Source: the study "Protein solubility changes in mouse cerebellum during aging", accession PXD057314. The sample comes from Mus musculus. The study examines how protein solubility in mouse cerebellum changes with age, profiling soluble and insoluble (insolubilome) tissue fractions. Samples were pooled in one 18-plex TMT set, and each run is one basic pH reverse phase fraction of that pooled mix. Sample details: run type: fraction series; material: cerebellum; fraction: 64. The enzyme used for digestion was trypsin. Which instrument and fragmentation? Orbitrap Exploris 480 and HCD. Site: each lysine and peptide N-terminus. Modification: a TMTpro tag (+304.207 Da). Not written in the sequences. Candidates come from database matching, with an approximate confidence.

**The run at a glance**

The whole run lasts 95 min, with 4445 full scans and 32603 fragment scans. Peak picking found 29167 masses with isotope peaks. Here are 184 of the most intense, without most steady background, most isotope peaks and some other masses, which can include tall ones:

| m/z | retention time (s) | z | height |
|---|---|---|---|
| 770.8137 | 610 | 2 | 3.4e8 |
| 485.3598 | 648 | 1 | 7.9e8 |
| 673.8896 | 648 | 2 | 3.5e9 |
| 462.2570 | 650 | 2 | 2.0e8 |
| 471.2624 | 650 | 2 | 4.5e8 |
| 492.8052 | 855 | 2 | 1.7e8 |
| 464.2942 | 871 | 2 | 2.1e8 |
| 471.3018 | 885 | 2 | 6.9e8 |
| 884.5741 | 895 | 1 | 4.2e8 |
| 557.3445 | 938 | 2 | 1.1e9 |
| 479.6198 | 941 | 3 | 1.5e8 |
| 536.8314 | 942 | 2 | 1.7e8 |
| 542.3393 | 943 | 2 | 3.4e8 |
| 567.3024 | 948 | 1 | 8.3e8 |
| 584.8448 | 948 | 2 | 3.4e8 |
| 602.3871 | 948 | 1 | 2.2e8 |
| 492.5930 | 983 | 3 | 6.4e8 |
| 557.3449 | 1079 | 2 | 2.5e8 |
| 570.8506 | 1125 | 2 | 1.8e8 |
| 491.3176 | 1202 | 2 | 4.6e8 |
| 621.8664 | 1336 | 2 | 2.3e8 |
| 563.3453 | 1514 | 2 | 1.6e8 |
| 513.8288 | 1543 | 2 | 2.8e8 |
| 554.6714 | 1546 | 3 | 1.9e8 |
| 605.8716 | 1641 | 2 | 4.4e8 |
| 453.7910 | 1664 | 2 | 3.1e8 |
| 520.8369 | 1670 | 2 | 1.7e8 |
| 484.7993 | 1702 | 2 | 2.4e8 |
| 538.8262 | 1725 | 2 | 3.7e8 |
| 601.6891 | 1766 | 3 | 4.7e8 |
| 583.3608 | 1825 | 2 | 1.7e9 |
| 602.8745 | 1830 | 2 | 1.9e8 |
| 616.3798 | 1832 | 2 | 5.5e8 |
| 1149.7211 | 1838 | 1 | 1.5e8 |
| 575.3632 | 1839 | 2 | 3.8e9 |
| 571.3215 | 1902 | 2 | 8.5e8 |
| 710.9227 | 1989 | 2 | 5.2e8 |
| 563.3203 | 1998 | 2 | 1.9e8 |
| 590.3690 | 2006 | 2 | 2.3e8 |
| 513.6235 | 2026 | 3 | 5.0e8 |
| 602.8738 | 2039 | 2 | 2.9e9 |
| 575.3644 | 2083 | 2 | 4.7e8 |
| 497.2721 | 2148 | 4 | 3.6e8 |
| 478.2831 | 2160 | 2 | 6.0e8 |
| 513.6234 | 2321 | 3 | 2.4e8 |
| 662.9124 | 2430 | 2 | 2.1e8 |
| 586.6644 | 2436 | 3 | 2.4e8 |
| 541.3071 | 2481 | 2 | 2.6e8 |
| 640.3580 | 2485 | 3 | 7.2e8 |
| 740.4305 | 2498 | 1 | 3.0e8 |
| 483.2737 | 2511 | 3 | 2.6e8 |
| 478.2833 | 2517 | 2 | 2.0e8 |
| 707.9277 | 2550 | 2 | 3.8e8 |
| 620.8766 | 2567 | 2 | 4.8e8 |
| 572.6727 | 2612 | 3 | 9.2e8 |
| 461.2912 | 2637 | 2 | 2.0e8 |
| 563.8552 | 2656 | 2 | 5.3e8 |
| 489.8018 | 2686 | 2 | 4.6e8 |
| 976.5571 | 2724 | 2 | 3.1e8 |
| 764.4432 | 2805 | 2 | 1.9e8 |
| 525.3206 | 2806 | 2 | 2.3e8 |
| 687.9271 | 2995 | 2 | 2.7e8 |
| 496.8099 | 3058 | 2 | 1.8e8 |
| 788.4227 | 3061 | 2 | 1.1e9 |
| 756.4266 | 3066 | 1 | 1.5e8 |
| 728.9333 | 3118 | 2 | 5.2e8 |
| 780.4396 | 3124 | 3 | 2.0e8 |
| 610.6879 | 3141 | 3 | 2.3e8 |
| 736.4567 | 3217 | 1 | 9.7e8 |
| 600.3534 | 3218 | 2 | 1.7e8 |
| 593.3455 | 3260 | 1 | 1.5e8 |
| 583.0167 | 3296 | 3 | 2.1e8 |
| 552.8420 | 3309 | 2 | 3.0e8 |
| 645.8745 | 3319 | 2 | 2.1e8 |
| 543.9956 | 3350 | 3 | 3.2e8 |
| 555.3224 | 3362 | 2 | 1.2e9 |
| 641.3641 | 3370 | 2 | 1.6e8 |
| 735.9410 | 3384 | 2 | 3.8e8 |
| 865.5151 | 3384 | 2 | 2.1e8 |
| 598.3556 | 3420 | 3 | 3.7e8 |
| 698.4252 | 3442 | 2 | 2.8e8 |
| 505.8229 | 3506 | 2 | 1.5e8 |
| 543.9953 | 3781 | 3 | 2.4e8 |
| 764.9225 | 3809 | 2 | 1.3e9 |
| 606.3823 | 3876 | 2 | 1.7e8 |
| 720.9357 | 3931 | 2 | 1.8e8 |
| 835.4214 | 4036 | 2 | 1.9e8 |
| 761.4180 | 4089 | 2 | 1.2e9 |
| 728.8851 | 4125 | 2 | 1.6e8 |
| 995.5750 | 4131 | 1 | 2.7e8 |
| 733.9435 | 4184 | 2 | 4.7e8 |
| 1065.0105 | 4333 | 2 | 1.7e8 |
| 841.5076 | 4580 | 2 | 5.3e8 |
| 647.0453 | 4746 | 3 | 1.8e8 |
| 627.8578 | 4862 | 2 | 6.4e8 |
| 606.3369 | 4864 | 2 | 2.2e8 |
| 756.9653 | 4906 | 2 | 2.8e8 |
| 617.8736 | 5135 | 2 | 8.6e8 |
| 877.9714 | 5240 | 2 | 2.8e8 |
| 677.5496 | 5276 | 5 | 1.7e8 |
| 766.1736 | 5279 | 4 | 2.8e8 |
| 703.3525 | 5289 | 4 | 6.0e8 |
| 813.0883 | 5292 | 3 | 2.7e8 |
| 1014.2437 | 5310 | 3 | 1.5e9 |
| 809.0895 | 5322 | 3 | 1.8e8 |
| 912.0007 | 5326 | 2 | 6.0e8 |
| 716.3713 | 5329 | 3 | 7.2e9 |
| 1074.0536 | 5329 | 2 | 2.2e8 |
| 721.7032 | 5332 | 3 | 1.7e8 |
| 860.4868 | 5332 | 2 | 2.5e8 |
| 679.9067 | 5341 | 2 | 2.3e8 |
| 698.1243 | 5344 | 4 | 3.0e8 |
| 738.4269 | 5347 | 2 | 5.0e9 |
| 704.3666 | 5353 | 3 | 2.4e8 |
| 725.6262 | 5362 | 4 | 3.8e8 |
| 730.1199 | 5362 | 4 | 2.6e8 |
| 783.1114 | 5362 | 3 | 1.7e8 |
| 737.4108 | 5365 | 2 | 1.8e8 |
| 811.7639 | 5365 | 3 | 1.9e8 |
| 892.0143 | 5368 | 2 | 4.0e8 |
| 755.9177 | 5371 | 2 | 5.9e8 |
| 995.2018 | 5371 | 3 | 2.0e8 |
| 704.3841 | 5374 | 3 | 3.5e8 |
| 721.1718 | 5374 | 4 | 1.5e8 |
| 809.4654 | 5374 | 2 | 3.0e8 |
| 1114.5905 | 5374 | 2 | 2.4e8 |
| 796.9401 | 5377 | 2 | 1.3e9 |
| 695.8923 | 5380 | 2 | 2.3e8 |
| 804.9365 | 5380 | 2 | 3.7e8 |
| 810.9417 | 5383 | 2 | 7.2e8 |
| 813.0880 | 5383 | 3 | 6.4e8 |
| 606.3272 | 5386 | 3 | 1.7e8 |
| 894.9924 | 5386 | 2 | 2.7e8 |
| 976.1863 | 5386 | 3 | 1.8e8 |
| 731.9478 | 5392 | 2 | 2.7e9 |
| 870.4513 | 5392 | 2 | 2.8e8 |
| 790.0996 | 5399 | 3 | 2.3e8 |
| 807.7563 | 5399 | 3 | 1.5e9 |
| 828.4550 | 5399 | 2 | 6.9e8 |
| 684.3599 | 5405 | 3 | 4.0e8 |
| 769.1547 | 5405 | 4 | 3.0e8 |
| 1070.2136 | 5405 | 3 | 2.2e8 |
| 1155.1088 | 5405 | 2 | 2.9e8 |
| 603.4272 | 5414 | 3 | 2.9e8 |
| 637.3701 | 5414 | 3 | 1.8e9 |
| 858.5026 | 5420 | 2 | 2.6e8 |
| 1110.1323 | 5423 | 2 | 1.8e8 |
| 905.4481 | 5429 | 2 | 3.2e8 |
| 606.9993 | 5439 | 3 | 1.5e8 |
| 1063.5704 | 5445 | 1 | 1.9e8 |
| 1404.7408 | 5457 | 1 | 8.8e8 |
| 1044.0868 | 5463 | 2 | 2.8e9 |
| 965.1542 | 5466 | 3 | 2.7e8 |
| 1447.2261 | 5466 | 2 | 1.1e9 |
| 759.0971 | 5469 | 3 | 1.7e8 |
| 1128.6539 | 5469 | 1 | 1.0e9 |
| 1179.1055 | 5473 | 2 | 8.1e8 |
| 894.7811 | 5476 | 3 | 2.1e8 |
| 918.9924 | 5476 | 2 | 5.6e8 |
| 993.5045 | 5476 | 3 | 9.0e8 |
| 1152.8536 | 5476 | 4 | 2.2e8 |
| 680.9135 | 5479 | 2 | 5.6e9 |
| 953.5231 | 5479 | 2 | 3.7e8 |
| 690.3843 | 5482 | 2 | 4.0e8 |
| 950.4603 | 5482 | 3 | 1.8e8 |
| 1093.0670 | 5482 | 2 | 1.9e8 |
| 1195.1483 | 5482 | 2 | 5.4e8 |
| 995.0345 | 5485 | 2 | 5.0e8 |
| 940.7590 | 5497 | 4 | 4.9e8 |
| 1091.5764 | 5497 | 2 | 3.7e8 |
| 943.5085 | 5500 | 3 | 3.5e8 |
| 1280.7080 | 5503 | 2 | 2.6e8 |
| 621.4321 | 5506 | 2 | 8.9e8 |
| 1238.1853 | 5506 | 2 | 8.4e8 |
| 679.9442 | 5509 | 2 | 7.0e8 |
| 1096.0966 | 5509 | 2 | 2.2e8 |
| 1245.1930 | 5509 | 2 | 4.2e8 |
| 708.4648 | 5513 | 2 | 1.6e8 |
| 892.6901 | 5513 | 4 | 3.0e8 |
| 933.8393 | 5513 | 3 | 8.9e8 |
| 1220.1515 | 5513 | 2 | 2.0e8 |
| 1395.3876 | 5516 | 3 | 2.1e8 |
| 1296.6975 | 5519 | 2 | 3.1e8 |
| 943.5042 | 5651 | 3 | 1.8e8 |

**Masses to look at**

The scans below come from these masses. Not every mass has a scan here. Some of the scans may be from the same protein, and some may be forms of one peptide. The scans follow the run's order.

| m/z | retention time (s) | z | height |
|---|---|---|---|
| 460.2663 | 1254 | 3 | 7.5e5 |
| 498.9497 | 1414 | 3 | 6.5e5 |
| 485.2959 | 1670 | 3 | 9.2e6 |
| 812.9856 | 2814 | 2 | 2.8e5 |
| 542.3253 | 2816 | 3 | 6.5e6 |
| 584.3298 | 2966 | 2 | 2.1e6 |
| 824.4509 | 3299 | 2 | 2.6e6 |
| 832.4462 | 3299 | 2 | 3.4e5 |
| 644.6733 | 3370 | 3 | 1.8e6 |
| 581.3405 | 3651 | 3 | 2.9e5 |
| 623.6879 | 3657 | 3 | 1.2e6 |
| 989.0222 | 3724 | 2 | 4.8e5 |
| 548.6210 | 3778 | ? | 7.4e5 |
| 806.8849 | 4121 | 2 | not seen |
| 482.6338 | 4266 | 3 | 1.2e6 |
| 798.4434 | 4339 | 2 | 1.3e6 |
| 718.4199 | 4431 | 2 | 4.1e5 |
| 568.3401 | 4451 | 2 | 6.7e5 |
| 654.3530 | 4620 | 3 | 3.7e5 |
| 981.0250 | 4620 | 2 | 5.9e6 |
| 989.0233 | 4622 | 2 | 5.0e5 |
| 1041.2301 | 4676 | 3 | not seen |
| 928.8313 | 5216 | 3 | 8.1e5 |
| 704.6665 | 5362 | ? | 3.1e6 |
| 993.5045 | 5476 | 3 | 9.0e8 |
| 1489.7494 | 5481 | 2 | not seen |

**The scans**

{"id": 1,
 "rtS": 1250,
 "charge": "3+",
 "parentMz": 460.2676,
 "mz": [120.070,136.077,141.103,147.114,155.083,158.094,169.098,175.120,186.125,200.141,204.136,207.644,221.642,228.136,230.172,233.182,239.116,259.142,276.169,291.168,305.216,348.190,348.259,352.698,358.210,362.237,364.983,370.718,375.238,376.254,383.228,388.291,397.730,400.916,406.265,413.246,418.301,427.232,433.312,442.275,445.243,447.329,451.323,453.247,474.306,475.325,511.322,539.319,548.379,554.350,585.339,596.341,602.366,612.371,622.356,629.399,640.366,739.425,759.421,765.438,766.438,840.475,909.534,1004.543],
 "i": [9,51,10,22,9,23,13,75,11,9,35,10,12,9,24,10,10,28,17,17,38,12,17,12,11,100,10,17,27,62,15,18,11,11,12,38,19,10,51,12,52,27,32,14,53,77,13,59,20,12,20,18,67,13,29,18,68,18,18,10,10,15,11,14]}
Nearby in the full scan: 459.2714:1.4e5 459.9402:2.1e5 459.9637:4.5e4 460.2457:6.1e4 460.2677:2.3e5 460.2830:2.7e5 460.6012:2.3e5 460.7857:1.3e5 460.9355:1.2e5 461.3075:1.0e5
Best hit: AYTHQVVTR
Reliability: very high, 99%
Protein: Cyclin-dependent kinase 7 (Cdk7, Q03147)
Labelled peaks:
* 175.12 = y1 +R
* 276.17 = y2 +T
* 375.24 = y3 +V
* 474.31 = y4 +V
* 602.37 = y5 +Q
* 739.43 = y6 +H
* 840.48 = y7 +T
* 376.25 = b1 +A
* 539.32 = b2 +Y
* 640.37 = b3 +T
* 453.25 = b5++ +HQ
* 158.09 = y1-NH3
* 259.14 = y2-NH3
* 358.21 = y3-NH3
* 585.34 = y5-NH3
* 622.36 = b3-H2O
* 759.42 = b4-H2O
* 348.26 = a1
* 511.32 = a2
* 612.37 = a3
* 200.14 = int(QV-CO)
* 228.14 = int(QV)
* 239.12 = int(TH)
* 136.08 = Imm-Y
* 305.22 = whole tag

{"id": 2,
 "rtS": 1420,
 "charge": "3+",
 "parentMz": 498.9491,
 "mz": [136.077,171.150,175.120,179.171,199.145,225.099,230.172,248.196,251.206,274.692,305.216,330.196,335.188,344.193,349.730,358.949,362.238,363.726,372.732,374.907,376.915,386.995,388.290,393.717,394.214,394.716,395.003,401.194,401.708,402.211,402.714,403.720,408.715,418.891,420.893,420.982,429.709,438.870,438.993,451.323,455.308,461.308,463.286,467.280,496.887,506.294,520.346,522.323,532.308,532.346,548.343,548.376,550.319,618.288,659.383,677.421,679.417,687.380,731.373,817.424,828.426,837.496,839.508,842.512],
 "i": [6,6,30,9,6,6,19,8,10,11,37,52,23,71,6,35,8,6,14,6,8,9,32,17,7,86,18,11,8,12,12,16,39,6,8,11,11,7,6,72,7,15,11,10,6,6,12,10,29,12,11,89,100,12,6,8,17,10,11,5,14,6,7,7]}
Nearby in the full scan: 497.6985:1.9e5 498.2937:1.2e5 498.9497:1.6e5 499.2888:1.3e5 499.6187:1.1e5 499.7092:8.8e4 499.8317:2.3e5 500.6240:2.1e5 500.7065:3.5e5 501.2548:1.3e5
Best hit: GTSHEMPK
Reliability: very high, 99%
Protein: Kinesin-like protein KIF3B (Kif3b, Q61771)
Labelled peaks:
* 451.32 = y1 +K
* 548.38 = y2 +P
* 274.69 = y2++
* 679.42 = y3 +M
* 362.24 = b1 +G
* 463.29 = b2 +T
* 550.32 = b3 +S
* 687.38 = b4 +H
* 344.19 = b4++
* 408.72 = b5++ +E
* 532.31 = b3-H2O
* 335.19 = b4-H2O++
* 522.32 = a3
* 659.38 = a4
* 225.10 = int(SH)
* 305.22 = whole tag

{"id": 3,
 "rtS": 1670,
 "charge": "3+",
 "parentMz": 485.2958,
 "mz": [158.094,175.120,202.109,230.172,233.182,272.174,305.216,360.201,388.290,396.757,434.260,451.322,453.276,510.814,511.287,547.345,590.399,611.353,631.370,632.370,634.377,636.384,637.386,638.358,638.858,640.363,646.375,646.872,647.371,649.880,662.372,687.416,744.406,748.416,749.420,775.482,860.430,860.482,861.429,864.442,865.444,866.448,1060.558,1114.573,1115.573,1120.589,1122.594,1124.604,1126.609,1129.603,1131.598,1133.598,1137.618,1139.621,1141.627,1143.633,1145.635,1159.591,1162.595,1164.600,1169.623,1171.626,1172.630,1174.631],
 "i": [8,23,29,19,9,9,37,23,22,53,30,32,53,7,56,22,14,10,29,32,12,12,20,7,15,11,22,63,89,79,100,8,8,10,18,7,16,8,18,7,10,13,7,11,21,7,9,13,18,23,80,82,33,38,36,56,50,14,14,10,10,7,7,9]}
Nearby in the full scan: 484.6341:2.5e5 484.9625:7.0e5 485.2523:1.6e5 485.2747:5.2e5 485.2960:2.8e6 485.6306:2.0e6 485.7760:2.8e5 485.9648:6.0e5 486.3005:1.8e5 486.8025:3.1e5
Best hit: ELDANRK
Reliability: moderate, 80%
Other candidates: another sequence or form (very low, 20%)
Protein: Spectrin beta chain (Sptbn4, Q8VIE5), if the peptide is right
Labelled peaks:
* 451.32 = y1 +K
* 396.76 = y4++ +ANR
* 510.81 = y6++ +LD
* 434.26 = b1 +E
* 547.35 = b2 +L
* 662.37 = b3 +D
* 590.40 = y2-NH3
* 775.48 = y4-NH3
* 634.38 = a3
* 305.22 = whole tag

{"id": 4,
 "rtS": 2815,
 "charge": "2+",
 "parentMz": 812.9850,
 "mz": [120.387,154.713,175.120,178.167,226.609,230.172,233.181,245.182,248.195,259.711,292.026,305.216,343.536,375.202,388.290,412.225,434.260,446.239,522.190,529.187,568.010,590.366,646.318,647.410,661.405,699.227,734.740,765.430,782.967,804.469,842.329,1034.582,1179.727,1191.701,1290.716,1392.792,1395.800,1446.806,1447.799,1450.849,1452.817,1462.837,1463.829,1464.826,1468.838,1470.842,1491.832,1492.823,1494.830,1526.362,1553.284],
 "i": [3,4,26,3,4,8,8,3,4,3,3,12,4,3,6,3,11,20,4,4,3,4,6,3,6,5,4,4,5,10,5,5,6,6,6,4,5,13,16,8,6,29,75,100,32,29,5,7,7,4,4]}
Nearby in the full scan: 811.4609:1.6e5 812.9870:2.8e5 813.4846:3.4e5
Best hit: EKLAEAAER
Reliability: very high, 98%
Protein: Small VCP/p97-interacting protein (Svip, Q3UZP4)
Labelled peaks:
* 175.12 = y1 +R
* 375.20 = y3 +AE
* 446.24 = y4 +A
* 646.32 = y6 +AE
* 1191.70 = y8 +KL
* 434.26 = b1 +E
* 1179.73 = b5
* 590.37 = b5++
* 661.41 = b7++ +AA
* 1450.85 = b8 +E
* 804.47 = prec-NH3++
* 305.22 = whole tag

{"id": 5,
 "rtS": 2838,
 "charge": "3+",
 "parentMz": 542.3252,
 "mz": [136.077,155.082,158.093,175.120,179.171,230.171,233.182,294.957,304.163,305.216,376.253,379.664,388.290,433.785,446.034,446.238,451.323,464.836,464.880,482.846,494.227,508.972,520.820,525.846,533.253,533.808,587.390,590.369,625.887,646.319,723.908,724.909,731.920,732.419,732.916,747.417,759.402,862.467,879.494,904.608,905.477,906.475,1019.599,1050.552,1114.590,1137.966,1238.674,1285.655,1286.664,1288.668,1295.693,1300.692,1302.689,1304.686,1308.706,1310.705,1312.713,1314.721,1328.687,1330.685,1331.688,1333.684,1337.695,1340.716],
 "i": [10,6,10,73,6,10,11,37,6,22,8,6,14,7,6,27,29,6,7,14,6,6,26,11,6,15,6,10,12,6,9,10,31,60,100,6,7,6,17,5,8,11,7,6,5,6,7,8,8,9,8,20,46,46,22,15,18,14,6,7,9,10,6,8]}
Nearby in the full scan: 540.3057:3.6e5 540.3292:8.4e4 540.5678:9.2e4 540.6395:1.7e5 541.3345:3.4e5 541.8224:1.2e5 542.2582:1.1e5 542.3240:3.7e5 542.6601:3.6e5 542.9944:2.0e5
Same neutral mass as scan 4, in a different charge state and at about the same time. The peaks in common include that scan's b5++, y1, y4 and y6.
Best hit: EKLAEAAER
Reliability: very high, 99%
Protein: Small VCP/p97-interacting protein (Svip, Q3UZP4)
Labelled peaks:
* 175.12 = y1 +R
* 304.16 = y2 +E
* 446.24 = y4 +AA
* 646.32 = y6 +AE
* 759.40 = y7 +L
* 433.79 = b2++ +EK
* 525.85 = b4++ +LA
* 590.37 = b5++ +E
* 625.89 = b6++ +A
* 158.09 = y1-NH3
* 305.22 = whole tag

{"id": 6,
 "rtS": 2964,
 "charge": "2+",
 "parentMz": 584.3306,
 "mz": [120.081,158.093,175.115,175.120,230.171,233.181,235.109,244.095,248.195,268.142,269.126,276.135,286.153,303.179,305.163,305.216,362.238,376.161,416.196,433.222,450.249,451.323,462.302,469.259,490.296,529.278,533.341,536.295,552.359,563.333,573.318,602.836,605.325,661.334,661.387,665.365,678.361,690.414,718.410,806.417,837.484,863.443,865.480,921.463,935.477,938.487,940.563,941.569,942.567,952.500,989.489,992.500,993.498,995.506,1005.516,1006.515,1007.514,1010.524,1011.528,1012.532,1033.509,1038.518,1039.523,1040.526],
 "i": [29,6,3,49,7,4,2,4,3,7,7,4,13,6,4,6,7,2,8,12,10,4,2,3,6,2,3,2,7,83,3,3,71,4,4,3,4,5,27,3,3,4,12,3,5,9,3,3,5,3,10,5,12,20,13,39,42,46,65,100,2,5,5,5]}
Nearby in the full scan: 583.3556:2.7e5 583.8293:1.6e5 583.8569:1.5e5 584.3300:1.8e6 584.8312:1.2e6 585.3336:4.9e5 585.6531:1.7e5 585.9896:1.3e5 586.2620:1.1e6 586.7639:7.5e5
Best hit: GQDIFQR
Reliability: very high, 99%
Protein: DnaJ heat shock protein family (Hsp40) member C13 (Dnajc13, D4AFX7)
Labelled peaks:
* 175.12 = y1 +R
* 303.18 = y2 +Q
* 450.25 = y3 +F
* 563.33 = y4 +I
* 678.36 = y5 +D
* 806.42 = y6 +Q
* 362.24 = b1 +G
* 490.30 = b2 +Q
* 605.33 = b3 +D
* 718.41 = b4 +I
* 865.48 = b5 +F
* 158.09 = y1-NH3
* 286.15 = y2-NH3
* 433.22 = y3-NH3
* 661.33 = y5-NH3
* 462.30 = a2
* 690.41 = a4
* 837.48 = a5
* 244.10 = int(QD)
* 276.14 = int(FQ)
* 120.08 = Imm-F
* 305.22 = whole tag

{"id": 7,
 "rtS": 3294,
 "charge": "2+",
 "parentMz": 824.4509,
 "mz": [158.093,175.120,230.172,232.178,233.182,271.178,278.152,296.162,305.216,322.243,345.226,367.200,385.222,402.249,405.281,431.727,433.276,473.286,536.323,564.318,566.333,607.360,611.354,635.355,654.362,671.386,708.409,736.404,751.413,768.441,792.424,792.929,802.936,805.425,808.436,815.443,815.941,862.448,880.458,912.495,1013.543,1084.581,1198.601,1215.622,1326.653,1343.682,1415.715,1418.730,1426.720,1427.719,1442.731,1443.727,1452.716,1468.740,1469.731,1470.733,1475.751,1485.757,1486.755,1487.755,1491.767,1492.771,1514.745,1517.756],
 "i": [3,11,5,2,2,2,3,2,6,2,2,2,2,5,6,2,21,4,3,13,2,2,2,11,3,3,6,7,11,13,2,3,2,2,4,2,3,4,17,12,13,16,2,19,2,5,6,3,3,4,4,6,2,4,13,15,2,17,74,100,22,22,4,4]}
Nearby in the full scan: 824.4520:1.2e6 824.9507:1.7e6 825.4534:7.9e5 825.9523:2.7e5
Best hit: QMATSGPPTAGGLR
Reliability: very high, 99%
Protein: Small VCP/p97-interacting protein (Svip, Q3UZP4)
Labelled peaks:
* 175.12 = y1 +R
* 345.23 = y3 +GL
* 402.25 = y4 +G
* 473.29 = y5 +A
* 671.39 = y7 +PT
* 768.44 = y8 +P
* 912.50 = y10 +SG
* 1013.54 = y11 +T
* 1084.58 = y12 +A
* 1215.62 = y13 +M
* 433.28 = b1 +Q
* 564.32 = b2 +M
* 635.36 = b3 +A
* 736.40 = b4 +T
* 880.46 = b6 +SG
* 158.09 = y1-NH3
* 271.18 = y2-NH3
* 385.22 = y4-NH3
* 654.36 = y7-NH3
* 751.41 = y8-NH3
* 808.44 = y9-NH3
* 1198.60 = y13-NH3
* 805.43 = b5-H2O
* 862.45 = b6-H2O
* 405.28 = a1
* 536.32 = a2
* 607.36 = a3
* 708.41 = a4
* 815.44 = prec-H2O++
* 815.94 = prec-NH3++
* 278.15 = int(PPT-H2O)
* 296.16 = int(PPT)
* 367.20 = int(PPTA)
* 305.22 = whole tag

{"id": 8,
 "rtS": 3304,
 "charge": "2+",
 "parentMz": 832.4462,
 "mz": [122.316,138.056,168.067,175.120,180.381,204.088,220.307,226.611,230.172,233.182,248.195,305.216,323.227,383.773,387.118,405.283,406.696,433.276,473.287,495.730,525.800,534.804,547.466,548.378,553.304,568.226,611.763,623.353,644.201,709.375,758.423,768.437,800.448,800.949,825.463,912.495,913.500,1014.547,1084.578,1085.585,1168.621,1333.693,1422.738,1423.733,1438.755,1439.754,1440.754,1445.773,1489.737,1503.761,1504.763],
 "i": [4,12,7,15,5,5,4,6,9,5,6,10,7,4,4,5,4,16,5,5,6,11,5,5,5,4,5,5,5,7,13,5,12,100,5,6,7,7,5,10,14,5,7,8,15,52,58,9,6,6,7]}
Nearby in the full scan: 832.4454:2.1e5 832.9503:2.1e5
Against scan 7, this peptide measures about 15.99 Da heavier. Recurring here: that scan's b1, y1, y5, y8, y10 and y12.
Best hit: QM[Oxidation]ATSGPPTAGGLR
Reliability: high, 90%
Protein: Small VCP/p97-interacting protein (Svip, Q3UZP4)
Labelled peaks:
* 175.12 = y1 +R
* 473.29 = y5
* 768.44 = y8 +PPT
* 825.46 = y9 +G
* 912.50 = y10 +S
* 1084.58 = y12 +AT
* 433.28 = b1 +Q
* 405.28 = a1
* 623.35 = a3
* 800.45 = prec-CH4SO++
* 305.22 = whole tag

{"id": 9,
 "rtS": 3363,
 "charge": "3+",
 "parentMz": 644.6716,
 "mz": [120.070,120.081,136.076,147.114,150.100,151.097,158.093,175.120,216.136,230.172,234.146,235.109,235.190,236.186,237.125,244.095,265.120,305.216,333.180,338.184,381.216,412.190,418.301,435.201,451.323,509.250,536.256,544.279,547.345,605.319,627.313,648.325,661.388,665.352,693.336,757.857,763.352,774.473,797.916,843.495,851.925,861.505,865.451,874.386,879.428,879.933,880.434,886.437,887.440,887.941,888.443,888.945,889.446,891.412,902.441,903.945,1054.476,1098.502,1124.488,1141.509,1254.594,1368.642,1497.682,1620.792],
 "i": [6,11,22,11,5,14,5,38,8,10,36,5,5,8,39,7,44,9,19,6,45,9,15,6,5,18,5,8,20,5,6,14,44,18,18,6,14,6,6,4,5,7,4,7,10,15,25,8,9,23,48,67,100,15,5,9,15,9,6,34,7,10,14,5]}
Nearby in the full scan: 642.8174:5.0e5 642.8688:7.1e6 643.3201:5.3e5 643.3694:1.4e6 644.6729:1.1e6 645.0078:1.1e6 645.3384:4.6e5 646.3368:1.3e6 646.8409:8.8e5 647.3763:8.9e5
Best hit: IENISYQDRGNYR
Reliability: very high, 99%
Protein: Neural cell adhesion molecule L1-like protein (Chl1, P70232)
Labelled peaks:
* 175.12 = y1 +R
* 338.18 = y2 +Y
* 509.25 = y4 +GN
* 665.35 = y5 +R
* 333.18 = y5++
* 536.26 = y8++ +YQD
* 693.34 = y11++ +NIS
* 757.86 = y12++ +E
* 418.30 = b1 +I
* 547.35 = b2 +E
* 661.39 = b3 +N
* 774.47 = b4 +I
* 861.51 = b5 +S
* 797.92 = b11++
* 158.09 = y1-NH3
* 435.20 = y3-NH3
* 648.33 = y5-NH3
* 763.35 = y6-NH3
* 891.41 = y7-NH3
* 1054.48 = y8-NH3
* 1141.51 = y9-NH3
* 1254.59 = y10-NH3
* 627.31 = y10-H2O++
* 1368.64 = y11-NH3
* 1497.68 = y12-NH3
* 843.50 = b5-H2O
* 136.08 = Imm-Y
* 305.22 = whole tag

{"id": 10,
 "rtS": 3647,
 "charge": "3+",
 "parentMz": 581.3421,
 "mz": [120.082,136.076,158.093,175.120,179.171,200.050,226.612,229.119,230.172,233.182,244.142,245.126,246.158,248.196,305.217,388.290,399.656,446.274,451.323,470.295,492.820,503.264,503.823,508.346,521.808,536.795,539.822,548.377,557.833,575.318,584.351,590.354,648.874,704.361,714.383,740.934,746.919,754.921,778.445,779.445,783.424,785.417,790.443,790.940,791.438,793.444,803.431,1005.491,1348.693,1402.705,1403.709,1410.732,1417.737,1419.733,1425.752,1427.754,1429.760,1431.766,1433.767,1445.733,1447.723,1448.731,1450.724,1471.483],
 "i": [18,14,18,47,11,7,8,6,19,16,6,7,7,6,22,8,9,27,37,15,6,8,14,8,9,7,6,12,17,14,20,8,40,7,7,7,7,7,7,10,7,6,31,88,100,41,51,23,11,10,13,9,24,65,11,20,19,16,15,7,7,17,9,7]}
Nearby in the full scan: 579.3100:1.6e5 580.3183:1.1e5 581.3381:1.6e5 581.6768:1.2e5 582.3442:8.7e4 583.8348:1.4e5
Best hit: KSDVEELASR
Reliability: high, 95%
Protein: Ras-associating and dilute domain-containing protein (Radil, Q69Z89)
Labelled peaks:
* 175.12 = y1 +R
* 446.27 = y4 +LAS
* 575.32 = y5 +E
* 704.36 = y6 +E
* 803.43 = y7 +V
* 1005.49 = y9 +SD
* 470.30 = b3++ +KSD
* 584.35 = b5++ +VE
* 648.87 = b6++ +E
* 740.93 = b8++ +LA
* 158.09 = y1-NH3
* 244.14 = y2-H2O
* 245.13 = y2-NH3
* 785.42 = y7-H2O
* 305.22 = whole tag

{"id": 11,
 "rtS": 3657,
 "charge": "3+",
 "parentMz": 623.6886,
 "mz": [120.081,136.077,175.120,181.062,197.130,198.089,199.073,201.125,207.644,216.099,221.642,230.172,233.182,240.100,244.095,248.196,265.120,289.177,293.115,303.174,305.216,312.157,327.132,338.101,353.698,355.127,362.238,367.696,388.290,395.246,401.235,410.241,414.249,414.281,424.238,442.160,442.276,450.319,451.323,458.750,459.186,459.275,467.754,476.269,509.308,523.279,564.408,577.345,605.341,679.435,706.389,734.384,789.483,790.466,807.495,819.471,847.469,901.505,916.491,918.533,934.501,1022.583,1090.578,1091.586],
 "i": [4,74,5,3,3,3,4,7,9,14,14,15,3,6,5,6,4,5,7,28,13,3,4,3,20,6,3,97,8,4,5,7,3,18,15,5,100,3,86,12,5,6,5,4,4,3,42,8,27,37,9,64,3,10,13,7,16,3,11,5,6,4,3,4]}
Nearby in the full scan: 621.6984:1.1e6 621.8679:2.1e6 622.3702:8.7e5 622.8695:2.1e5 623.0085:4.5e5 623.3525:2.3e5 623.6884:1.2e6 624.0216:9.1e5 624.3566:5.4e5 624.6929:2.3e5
Best hit: HYEISQQDIK
Reliability: very high, 99%
Protein: Son of sevenless homolog 2 (Sos2, Q02384)
Labelled peaks:
* 451.32 = y1 +K
* 564.41 = y2 +I
* 679.44 = y3 +D
* 807.50 = y4 +Q
* 1022.58 = y6 +SQ
* 442.28 = b1 +H
* 221.64 = b1++
* 605.34 = b2 +Y
* 303.17 = b2++
* 734.38 = b3 +E
* 367.70 = b3++
* 847.47 = b4 +I
* 424.24 = b4++
* 934.50 = b5 +S
* 467.75 = b5++
* 789.48 = y4-H2O
* 790.47 = y4-NH3
* 395.25 = y4-H2O++
* 918.53 = y5-NH3
* 459.28 = y5-H2O++
* 916.49 = b5-H2O
* 458.75 = b5-H2O++
* 414.28 = a1
* 577.35 = a2
* 706.39 = a3
* 819.47 = a4
* 198.09 = int(SQ-H2O)
* 201.13 = int(IS)
* 216.10 = int(SQ)
* 244.10 = int(QD)
* 265.12 = int(YE-CO)
* 293.12 = int(YE)
* 459.19 = int(SQQD)
* 136.08 = Imm-Y
* 305.22 = whole tag

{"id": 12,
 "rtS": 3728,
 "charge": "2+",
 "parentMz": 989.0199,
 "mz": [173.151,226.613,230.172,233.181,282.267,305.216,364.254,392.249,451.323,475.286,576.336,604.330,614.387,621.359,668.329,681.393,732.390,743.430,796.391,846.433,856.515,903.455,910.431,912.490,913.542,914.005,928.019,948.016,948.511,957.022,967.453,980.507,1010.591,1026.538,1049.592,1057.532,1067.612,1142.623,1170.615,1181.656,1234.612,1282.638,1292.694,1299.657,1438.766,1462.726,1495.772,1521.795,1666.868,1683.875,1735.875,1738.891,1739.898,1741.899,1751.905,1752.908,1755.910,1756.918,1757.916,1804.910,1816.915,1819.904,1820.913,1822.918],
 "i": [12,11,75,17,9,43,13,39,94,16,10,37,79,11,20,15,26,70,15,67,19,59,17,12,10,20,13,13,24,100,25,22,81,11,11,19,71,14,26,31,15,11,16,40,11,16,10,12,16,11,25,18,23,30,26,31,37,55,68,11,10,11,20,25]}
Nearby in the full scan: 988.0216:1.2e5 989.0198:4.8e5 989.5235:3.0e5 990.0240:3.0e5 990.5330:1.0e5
Best hit: SM[Oxidation]EQNGPGLEYK
Reliability: very high, 99%
Protein: Neural cell adhesion molecule L1-like protein (Chl1, P70232)
Labelled peaks:
* 451.32 = y1 +K
* 614.39 = y2 +Y
* 743.43 = y3 +E
* 856.52 = y4 +L
* 913.54 = y5 +G
* 1010.59 = y6 +P
* 1067.61 = y7 +G
* 1181.66 = y8 +N
* 1438.77 = y10 +EQ
* 392.25 = b1 +S
* 668.33 = b3 +M[Oxidation]E
* 796.39 = b4 +Q
* 910.43 = b5 +N
* 967.45 = b6 +G
* 1234.61 = b9 +PGL
* 1049.59 = y7-H2O
* 1292.69 = y9-NH3
* 1521.80 = y11-CH4SO
* 475.29 = b2-CH4SO
* 604.33 = b3-CH4SO
* 732.39 = b4-CH4SO
* 846.43 = b5-CH4SO
* 903.46 = b6-CH4SO
* 1057.53 = b8-CH4SO
* 1170.62 = b9-CH4SO
* 1299.66 = b10-CH4SO
* 1462.73 = b11-CH4SO
* 364.25 = a1
* 957.02 = prec-CH4SO++
* 980.51 = prec-NH3++
* 305.22 = whole tag

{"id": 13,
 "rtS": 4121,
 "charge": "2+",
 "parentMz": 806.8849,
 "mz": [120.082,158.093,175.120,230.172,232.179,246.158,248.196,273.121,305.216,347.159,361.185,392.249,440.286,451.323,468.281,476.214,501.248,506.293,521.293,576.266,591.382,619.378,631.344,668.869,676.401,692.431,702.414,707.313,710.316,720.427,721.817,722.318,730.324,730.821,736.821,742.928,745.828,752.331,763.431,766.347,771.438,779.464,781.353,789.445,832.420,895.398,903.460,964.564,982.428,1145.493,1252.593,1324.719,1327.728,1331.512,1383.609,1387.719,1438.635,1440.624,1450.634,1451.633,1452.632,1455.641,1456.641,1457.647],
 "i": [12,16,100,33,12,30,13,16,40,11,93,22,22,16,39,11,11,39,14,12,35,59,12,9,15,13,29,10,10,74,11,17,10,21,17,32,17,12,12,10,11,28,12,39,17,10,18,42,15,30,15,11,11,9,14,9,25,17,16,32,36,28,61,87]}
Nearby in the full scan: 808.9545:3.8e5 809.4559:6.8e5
Best hit: YYSNAFSDADR
Reliability: very high, 99%
Protein: Polyphosphoinositide phosphatase (Fig4, Q91WF7)
Labelled peaks:
* 175.12 = y1 +R
* 361.19 = y3 +AD
* 476.21 = y4 +D
* 710.32 = y6 +FS
* 781.35 = y7 +A
* 895.40 = y8 +N
* 982.43 = y9 +S
* 1145.49 = y10 +Y
* 468.28 = b1 +Y
* 631.34 = b2 +Y
* 832.42 = b4 +SN
* 903.46 = b5 +A
* 1252.59 = b8 +FSD
* 158.09 = y1-NH3
* 273.12 = y2-NH3
* 440.29 = a1
* 120.08 = Imm-F
* 305.22 = whole tag

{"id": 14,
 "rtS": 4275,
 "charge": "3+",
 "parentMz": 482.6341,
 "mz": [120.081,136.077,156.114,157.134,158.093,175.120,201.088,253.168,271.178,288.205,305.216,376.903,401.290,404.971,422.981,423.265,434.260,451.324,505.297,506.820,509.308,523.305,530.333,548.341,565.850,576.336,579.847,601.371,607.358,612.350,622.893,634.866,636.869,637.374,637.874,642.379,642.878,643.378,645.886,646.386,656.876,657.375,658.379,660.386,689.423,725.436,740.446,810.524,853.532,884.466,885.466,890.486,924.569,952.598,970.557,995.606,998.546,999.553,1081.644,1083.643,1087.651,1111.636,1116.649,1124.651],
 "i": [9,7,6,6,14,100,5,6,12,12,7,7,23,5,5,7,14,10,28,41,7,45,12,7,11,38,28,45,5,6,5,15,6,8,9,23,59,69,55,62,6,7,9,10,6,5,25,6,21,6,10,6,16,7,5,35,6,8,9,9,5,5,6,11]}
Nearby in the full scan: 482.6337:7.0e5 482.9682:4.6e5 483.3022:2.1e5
Best hit: EAALRAELIR
Reliability: very high, 99%
Protein: Spectrin beta chain (Sptbn4, Q8VIE5)
Labelled peaks:
* 175.12 = y1 +R
* 288.21 = y2 +I
* 401.29 = y3 +L
* 530.33 = y4 +E
* 601.37 = y5 +A
* 506.82 = y9++
* 434.26 = b1 +E
* 505.30 = b2 +A
* 576.34 = b3 +A
* 689.42 = b4 +L
* 423.27 = b5++ +R
* 523.31 = b7++ +AE
* 579.85 = b8++ +L
* 158.09 = y1-NH3
* 271.18 = y2-NH3
* 740.45 = y6-NH3
* 853.53 = y7-NH3
* 924.57 = y8-NH3
* 995.61 = y9-NH3
* 548.34 = a3
* 201.09 = int(AE)
* 305.22 = whole tag

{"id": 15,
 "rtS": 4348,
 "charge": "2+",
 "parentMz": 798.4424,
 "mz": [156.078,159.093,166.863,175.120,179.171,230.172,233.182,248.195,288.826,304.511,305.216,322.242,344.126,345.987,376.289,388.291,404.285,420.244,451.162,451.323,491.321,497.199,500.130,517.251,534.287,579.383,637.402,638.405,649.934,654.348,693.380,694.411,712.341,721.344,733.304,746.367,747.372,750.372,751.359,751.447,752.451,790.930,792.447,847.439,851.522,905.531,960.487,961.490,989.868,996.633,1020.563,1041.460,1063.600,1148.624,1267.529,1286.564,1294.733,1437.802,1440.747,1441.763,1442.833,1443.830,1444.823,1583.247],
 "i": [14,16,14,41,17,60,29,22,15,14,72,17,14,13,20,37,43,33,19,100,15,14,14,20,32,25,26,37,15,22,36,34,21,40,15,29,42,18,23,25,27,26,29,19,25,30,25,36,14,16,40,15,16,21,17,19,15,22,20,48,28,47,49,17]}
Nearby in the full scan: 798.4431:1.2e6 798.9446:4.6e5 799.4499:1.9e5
Best hit: DNPDVNWK
Reliability: very high, 98%
Protein: DnaJ heat shock protein family (Hsp40) member C13 (Dnajc13, D4AFX7)
Labelled peaks:
* 451.32 = y1 +K
* 637.40 = y2 +W
* 751.45 = y3 +N
* 420.24 = b1 +D
* 534.29 = b2 +N
* 746.37 = b4 +PD
* 159.09 = Imm-W
* 305.22 = whole tag

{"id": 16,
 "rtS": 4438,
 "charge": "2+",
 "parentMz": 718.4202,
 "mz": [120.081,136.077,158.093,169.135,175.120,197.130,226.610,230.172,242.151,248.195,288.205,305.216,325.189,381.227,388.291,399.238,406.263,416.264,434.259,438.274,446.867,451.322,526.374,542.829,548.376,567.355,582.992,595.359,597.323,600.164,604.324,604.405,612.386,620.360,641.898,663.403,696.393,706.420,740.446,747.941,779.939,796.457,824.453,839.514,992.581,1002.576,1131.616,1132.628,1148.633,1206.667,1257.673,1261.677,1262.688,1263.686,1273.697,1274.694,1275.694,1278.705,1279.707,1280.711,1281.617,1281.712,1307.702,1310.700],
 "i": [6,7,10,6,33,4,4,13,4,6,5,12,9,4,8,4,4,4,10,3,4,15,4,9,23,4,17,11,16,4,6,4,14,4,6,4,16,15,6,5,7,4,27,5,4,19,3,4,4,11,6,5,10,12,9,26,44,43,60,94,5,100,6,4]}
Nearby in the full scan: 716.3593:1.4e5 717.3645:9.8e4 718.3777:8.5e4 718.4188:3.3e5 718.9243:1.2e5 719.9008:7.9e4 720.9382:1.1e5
Best hit: EYVQPVQLR
Reliability: very high, 99%
Protein: Son of sevenless homolog 2 (Sos2, Q02384)
Labelled peaks:
* 175.12 = y1 +R
* 288.21 = y2 +L
* 416.26 = y3 +Q
* 612.39 = y5 +PV
* 740.45 = y6 +Q
* 839.51 = y7 +V
* 1002.58 = y8 +Y
* 434.26 = b1 +E
* 597.32 = b2 +Y
* 696.39 = b3 +V
* 824.45 = b4 +Q
* 1148.63 = b7 +PVQ
* 158.09 = y1-NH3
* 399.24 = y3-NH3
* 595.36 = y5-NH3
* 1131.62 = b7-NH3
* 406.26 = a1
* 796.46 = a4
* 325.19 = int(VQP)
* 438.27 = int(PVQL)
* 136.08 = Imm-Y
* 305.22 = whole tag
* 1132.63 = b7-NH3 isotope

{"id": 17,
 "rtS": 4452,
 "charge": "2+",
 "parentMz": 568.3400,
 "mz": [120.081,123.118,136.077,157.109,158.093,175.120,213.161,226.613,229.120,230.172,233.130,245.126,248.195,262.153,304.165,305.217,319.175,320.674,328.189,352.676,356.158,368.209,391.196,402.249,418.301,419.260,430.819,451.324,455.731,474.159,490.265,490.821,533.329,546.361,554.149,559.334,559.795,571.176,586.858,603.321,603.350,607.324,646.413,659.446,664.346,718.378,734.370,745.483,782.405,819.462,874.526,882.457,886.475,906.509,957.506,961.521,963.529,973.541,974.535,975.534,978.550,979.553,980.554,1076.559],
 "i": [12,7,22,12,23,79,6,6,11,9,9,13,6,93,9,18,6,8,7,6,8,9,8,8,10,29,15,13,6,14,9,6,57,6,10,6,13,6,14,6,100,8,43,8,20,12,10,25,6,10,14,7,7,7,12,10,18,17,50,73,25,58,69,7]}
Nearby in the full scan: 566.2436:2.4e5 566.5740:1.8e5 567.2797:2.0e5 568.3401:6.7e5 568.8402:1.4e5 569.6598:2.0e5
Best hit: LDLVESR
Reliability: very high, 99%
Protein: Homeobox protein unc-4 homolog (Uncx, O08934)
Labelled peaks:
* 175.12 = y1 +R
* 262.15 = y2 +S
* 391.20 = y3 +E
* 490.27 = y4 +V
* 603.35 = y5 +L
* 718.38 = y6 +D
* 418.30 = b1 +L
* 533.33 = b2 +D
* 646.41 = b3 +L
* 745.48 = b4 +V
* 874.53 = b5 +E
* 157.11 = y1-H2O
* 158.09 = y1-NH3
* 245.13 = y2-NH3
* 559.33 = prec-H2O++
* 328.19 = int(DLV)
* 305.22 = whole tag

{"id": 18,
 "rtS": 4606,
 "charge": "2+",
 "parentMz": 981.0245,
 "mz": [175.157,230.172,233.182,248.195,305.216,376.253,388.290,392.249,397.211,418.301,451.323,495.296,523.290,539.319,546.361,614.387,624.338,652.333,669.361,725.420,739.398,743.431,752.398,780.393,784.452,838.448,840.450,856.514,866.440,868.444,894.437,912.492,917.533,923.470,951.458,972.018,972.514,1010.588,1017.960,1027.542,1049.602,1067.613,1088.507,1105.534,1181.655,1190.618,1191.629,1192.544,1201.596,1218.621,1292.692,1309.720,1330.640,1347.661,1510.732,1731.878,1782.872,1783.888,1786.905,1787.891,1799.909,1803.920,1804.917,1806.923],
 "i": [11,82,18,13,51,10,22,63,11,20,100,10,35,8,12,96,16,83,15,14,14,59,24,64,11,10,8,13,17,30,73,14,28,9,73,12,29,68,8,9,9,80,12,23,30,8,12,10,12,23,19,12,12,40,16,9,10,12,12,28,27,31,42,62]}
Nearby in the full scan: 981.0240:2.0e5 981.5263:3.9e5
Compared with scan 12, this peptide measures about 15.99 Da lighter. Recurring here: that scan's b1, y1, y2, y3, y4, y6, y7 and y8. Shifted by that mass: scan 12's b3 to 652.33, b4 to 780.39, b5 to 894.44, b6 to 951.46, b9 to 1218.62.
Best hit: SMEQNGPGLEYK
Reliability: very high, 99%
Protein: Neural cell adhesion molecule L1-like protein (Chl1, P70232)
Labelled peaks:
* 451.32 = y1 +K
* 614.39 = y2 +Y
* 743.43 = y3 +E
* 856.51 = y4 +L
* 1010.59 = y6 +PG
* 1067.61 = y7 +G
* 1181.66 = y8 +N
* 1309.72 = y9 +Q
* 392.25 = b1 +S
* 523.29 = b2 +M
* 652.33 = b3 +E
* 780.39 = b4 +Q
* 894.44 = b5 +N
* 951.46 = b6 +G
* 1105.53 = b8 +PG
* 1218.62 = b9 +L
* 1347.66 = b10 +E
* 1510.73 = b11 +Y
* 725.42 = y3-H2O
* 1049.60 = y7-H2O
* 1292.69 = y9-NH3
* 1088.51 = b8-NH3
* 1201.60 = b9-NH3
* 1330.64 = b10-NH3
* 495.30 = a2
* 624.34 = a3
* 752.40 = a4
* 866.44 = a5
* 923.47 = a6
* 1190.62 = a9
* 972.02 = prec-H2O++
* 972.51 = prec-NH3++
* 397.21 = int(PGLE)
* 305.22 = whole tag
* 1191.63 = a9 isotope

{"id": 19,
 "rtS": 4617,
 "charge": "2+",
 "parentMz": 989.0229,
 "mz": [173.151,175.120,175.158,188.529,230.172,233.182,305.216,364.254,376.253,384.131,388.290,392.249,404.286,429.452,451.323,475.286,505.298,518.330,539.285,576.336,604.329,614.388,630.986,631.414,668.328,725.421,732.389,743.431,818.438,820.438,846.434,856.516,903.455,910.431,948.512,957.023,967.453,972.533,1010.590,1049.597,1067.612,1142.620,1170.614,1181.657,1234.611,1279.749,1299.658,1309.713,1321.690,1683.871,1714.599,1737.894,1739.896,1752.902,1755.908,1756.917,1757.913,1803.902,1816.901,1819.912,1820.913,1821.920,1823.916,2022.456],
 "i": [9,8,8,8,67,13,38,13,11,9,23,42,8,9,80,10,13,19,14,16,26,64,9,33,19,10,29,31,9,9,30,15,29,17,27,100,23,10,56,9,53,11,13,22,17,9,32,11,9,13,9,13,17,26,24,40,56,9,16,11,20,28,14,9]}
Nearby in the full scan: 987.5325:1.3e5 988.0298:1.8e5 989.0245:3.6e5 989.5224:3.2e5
Same precursor as scan 12, but 15 min later. Shared peaks include that scan's b9, y1, y2, y3, y4, y6, y7 and y8.
Best hit: SM[Oxidation]EQNGPGLEYK
Reliability: very high, 99%
Protein: Neural cell adhesion molecule L1-like protein (Chl1, P70232)
Labelled peaks:
* 451.32 = y1 +K
* 614.39 = y2 +Y
* 743.43 = y3 +E
* 856.52 = y4 +L
* 1010.59 = y6 +PG
* 1067.61 = y7 +G
* 1181.66 = y8 +N
* 1309.71 = y9 +Q
* 392.25 = b1 +S
* 539.29 = b2 +M[Oxidation]
* 668.33 = b3 +E
* 910.43 = b5 +QN
* 967.45 = b6 +G
* 1234.61 = b9 +PGL
* 725.42 = y3-H2O
* 1049.60 = y7-H2O
* 475.29 = b2-CH4SO
* 604.33 = b3-CH4SO
* 732.39 = b4-CH4SO
* 846.43 = b5-CH4SO
* 903.46 = b6-CH4SO
* 1170.61 = b9-CH4SO
* 1299.66 = b10-CH4SO
* 364.25 = a1
* 957.02 = prec-CH4SO++
* 305.22 = whole tag

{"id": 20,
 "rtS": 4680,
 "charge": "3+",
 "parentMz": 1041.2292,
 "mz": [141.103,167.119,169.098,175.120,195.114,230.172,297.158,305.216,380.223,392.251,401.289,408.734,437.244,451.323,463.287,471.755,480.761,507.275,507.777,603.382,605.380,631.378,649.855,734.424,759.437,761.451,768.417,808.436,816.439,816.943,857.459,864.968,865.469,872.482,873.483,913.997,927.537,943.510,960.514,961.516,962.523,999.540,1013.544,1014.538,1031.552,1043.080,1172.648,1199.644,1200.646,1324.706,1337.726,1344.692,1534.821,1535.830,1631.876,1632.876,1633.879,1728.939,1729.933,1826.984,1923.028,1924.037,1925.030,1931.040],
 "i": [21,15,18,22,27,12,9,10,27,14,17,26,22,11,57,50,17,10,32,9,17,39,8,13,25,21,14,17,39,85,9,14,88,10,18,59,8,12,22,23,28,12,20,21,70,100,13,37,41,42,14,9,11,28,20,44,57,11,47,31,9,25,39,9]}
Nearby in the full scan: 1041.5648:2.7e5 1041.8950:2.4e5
Best hit: SAPAQGGSAPAPPPPPTHTVQHEGFLLR
Reliability: very high, 99%
Protein: Spectrin beta chain (Sptbn4, Q8VIE5)
Labelled peaks:
* 175.12 = y1 +R
* 401.29 = y3 +LL
* 605.38 = y5 +GF
* 734.42 = y6 +E
* 999.54 = y8 +QH
* 1534.82 = y13
* 1631.88 = y14 +P
* 816.44 = y14++
* 1728.94 = y15 +P
* 864.97 = y15++
* 392.25 = b1 +S
* 463.29 = b2 +A
* 631.38 = b4 +PA
* 759.44 = b5 +Q
* 873.48 = b7 +GG
* 960.51 = b8 +S
* 1031.55 = b9 +A
* 1199.64 = b11 +PA
* 1923.03 = b18
* 1013.54 = b9-H2O
* 603.38 = a4
* 297.16 = int(PAQ)
* 305.22 = whole tag
* 961.52 = b8 isotope
* 1014.54 = b9-H2O isotope
* 1200.65 = b11 isotope

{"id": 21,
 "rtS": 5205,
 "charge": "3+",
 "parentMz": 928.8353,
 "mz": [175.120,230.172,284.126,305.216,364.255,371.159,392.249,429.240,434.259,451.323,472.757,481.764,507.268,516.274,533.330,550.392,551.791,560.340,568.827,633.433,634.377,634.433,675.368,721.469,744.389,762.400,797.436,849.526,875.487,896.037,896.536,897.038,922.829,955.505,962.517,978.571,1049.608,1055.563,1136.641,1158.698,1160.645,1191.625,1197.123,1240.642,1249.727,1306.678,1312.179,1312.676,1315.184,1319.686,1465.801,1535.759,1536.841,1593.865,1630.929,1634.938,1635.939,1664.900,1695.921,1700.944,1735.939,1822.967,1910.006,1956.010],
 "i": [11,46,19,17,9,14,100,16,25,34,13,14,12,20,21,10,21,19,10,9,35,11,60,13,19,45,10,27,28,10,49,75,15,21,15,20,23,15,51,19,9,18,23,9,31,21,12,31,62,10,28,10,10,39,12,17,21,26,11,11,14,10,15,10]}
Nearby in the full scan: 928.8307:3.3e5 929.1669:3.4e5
Best hit: SPADSLSSAAGASELSAEGAGKGR
Reliability: very high, 99%
Protein: Interferon regulatory factor 2-binding protein 2 (Irf2bp2, E9Q1P8)
Labelled peaks:
* 175.12 = y1 +R
* 721.47 = y4 +GKG
* 849.53 = y6 +GA
* 978.57 = y7 +E
* 1049.61 = y8 +A
* 1136.64 = y9 +S
* 568.83 = y9++
* 1249.73 = y10 +L
* 1465.80 = y12 +SE
* 1536.84 = y13 +A
* 1593.87 = y14 +G
* 797.44 = y14++
* 1664.90 = y15 +A
* 1735.94 = y16 +A
* 1822.97 = y17 +S
* 1910.01 = y18 +S
* 955.51 = y18++
* 1055.56 = y20++ +SL
* 1197.12 = y23++ +PAD
* 392.25 = b1 +S
* 560.34 = b3 +PA
* 675.37 = b4 +D
* 762.40 = b5 +S
* 875.49 = b6 +L
* 962.52 = b7 +S
* 1191.63 = b10 +SAA
* 1319.69 = b12 +GA
* 1535.76 = b14 +SE
* 744.39 = b5-H2O
* 364.26 = a1
* 922.83 = prec-H2O+++
* 284.13 = int(PAD)
* 371.16 = int(PADS)
* 305.22 = whole tag

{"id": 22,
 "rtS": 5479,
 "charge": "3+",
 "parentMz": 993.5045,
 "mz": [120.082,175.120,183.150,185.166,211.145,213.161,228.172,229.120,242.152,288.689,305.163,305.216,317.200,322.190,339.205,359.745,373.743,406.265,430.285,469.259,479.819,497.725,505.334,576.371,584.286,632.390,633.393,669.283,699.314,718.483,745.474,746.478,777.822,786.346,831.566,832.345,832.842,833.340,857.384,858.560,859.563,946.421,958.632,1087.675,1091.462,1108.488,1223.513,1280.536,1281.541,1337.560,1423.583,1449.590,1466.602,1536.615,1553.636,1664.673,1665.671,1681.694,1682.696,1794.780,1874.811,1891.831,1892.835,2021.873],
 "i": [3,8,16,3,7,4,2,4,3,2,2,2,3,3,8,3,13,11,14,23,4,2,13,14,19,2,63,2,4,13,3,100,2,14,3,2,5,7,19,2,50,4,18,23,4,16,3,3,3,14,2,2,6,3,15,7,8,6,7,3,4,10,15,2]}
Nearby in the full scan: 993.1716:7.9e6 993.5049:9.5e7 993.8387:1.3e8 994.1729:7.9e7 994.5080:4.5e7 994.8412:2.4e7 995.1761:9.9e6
Best hit: TVAGIIVEPIQSEGGDNHASDDFFR
Reliability: very high, 99%
Protein: 4-aminobutyrate aminotransferase, mitochondrial (Abat, P61922)
Labelled peaks:
* 175.12 = y1 +R
* 322.19 = y2 +F
* 469.26 = y3 +F
* 584.29 = y4 +D
* 699.31 = y5 +D
* 786.35 = y6 +S
* 857.38 = y7 +A
* 497.73 = y8++ +H
* 1108.49 = y9 +N
* 1223.51 = y10 +D
* 1280.54 = y11 +G
* 1337.56 = y12 +G
* 669.28 = y12++
* 1466.60 = y13 +E
* 1553.64 = y14 +S
* 1681.69 = y15 +Q
* 1794.78 = y16 +I
* 1891.83 = y17 +P
* 946.42 = y17++
* 406.27 = b1 +T
* 505.33 = b2 +V
* 576.37 = b3 +A
* 633.39 = b4 +G
* 746.48 = b5 +I
* 859.56 = b6 +I
* 958.63 = b7 +V
* 1087.68 = b8 +E
* 305.16 = y2-NH3
* 1091.46 = y9-NH3
* 1536.62 = y14-NH3
* 1664.67 = y15-NH3
* 832.35 = y15-H2O++
* 832.84 = y15-NH3++
* 1874.81 = y17-NH3
* 718.48 = a5
* 831.57 = a6
* 183.15 = int(PI-CO)
* 185.17 = int(IV-CO)
* 211.15 = int(PI)
* 213.16 = int(IV)
* 229.12 = int(VE)
* 242.15 = int(IQ)
* 339.21 = int(PIQ)
* 120.08 = Imm-F
* 305.22 = whole tag
* 833.34 = y15-NH3++ isotope
* 1281.54 = y11 isotope
* 1665.67 = y15-NH3 isotope
* 1682.70 = y15 isotope
* 1892.84 = y17 isotope

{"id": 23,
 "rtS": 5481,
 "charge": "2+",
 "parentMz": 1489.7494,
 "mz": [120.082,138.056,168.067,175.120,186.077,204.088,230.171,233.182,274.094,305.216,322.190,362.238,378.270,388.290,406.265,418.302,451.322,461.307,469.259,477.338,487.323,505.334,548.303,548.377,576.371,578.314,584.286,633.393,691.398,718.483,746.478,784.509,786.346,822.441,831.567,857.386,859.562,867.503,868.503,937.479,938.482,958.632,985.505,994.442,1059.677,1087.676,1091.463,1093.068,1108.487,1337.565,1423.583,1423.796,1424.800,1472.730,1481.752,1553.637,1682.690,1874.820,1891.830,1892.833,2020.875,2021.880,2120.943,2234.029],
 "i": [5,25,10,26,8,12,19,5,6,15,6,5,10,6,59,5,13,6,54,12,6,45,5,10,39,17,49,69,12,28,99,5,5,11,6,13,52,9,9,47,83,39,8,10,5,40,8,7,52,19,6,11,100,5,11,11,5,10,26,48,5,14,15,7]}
The same neutral mass as scan 22, in a different charge state and at about the same time. Recurring here: that scan's y3, y4, y6, y7, y9, y12, y14 and y17.
Best hit: TVAGIIVEPIQSEGGDNHASDDFFR
Reliability: very high, 99%
Protein: 4-aminobutyrate aminotransferase, mitochondrial (Abat, P61922)
Labelled peaks:
* 175.12 = y1 +R
* 322.19 = y2 +F
* 469.26 = y3 +F
* 584.29 = y4 +D
* 786.35 = y6 +SD
* 857.39 = y7 +A
* 994.44 = y8 +H
* 1108.49 = y9 +N
* 1337.57 = y12 +GGD
* 1553.64 = y14 +SE
* 1891.83 = y17 +PIQ
* 2020.88 = y18 +E
* 406.27 = b1 +T
* 505.33 = b2 +V
* 576.37 = b3 +A
* 633.39 = b4 +G
* 746.48 = b5 +I
* 859.56 = b6 +I
* 958.63 = b7 +V
* 1087.68 = b8 +E
* 1091.46 = y9-NH3
* 1874.82 = y17-NH3
* 487.32 = b2-H2O
* 378.27 = a1
* 477.34 = a2
* 548.38 = a3
* 718.48 = a5
* 831.57 = a6
* 1059.68 = a8
* 120.08 = Imm-F
* 305.22 = whole tag
* 1892.83 = y17 isotope

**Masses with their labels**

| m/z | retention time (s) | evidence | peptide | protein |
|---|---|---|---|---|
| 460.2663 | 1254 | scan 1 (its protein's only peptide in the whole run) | AYTHQVVTR | Cdk7 (rests on one peptide) |
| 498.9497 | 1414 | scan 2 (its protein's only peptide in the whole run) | GTSHEMPK | Kif3b (rests on one peptide) |
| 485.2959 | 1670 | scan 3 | ELDANRK (uncertain) | Sptbn4, if the peptide is right |
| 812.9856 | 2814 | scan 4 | EKLAEAAER | Svip |
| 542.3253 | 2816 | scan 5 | EKLAEAAER | Svip |
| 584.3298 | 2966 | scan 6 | GQDIFQR | Dnajc13 |
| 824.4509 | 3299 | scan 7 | QMATSGPPTAGGLR | Svip |
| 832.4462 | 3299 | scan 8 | QM[Oxidation]ATSGPPTAGGLR | Svip |
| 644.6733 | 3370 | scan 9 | IENISYQDRGNYR | Chl1 |
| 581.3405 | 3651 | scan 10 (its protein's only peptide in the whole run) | KSDVEELASR | Radil (rests on one peptide) |
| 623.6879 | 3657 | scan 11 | HYEISQQDIK | Sos2 |
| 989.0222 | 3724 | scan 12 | SM[Oxidation]EQNGPGLEYK | Chl1 |
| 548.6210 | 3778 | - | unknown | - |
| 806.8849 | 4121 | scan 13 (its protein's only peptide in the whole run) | YYSNAFSDADR | Fig4 (rests on one peptide) |
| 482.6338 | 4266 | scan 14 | EAALRAELIR | Sptbn4 |
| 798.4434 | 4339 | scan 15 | DNPDVNWK | Dnajc13 |
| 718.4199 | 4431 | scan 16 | EYVQPVQLR | Sos2 |
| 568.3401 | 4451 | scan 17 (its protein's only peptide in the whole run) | LDLVESR | Uncx (rests on one peptide) |
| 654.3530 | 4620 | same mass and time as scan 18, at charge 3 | SMEQNGPGLEYK | Chl1 |
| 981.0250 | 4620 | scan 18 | SMEQNGPGLEYK | Chl1 |
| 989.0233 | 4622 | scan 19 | SM[Oxidation]EQNGPGLEYK | Chl1 |
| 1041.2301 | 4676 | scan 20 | SAPAQGGSAPAPPPPPTHTVQHEGFLLR | Sptbn4 |
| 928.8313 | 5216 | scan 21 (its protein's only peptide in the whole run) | SPADSLSSAAGASELSAEGAGKGR | Irf2bp2 (rests on one peptide) |
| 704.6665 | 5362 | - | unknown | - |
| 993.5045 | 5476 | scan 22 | TVAGIIVEPIQSEGGDNHASDDFFR | Abat |
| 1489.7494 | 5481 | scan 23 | TVAGIIVEPIQSEGGDNHASDDFFR | Abat |

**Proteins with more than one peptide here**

- Scans 4, 5, 7 and 8: 2 peptides of Small VCP/p97-interacting protein (Svip, Q3UZP4). These scans cover residues 23-31 and 60-73 of its 77 residues.
- Scans 6 and 15: 2 peptides of DnaJ heat shock protein family (Hsp40) member C13 (Dnajc13, D4AFX7). These scans cover residues 1164-1170 and 1960-1967 of its 2248 residues.
- Scans 9, 12, 18 and 19: 2 peptides of Neural cell adhesion molecule L1-like protein (Chl1, P70232). These scans cover residues 297-309 and 737-748 of its 1209 residues.
- Scans 11 and 16: 2 peptides of Son of sevenless homolog 2 (Sos2, Q02384). These scans cover residues 154-163 and 679-687 of its 1333 residues.
- Scans 14 and 20: 2 peptides of Spectrin beta chain (Sptbn4, Q8VIE5). These scans cover residues 415-424 and 2397-2424 of its 2561 residues. Scan 3 may belong here too.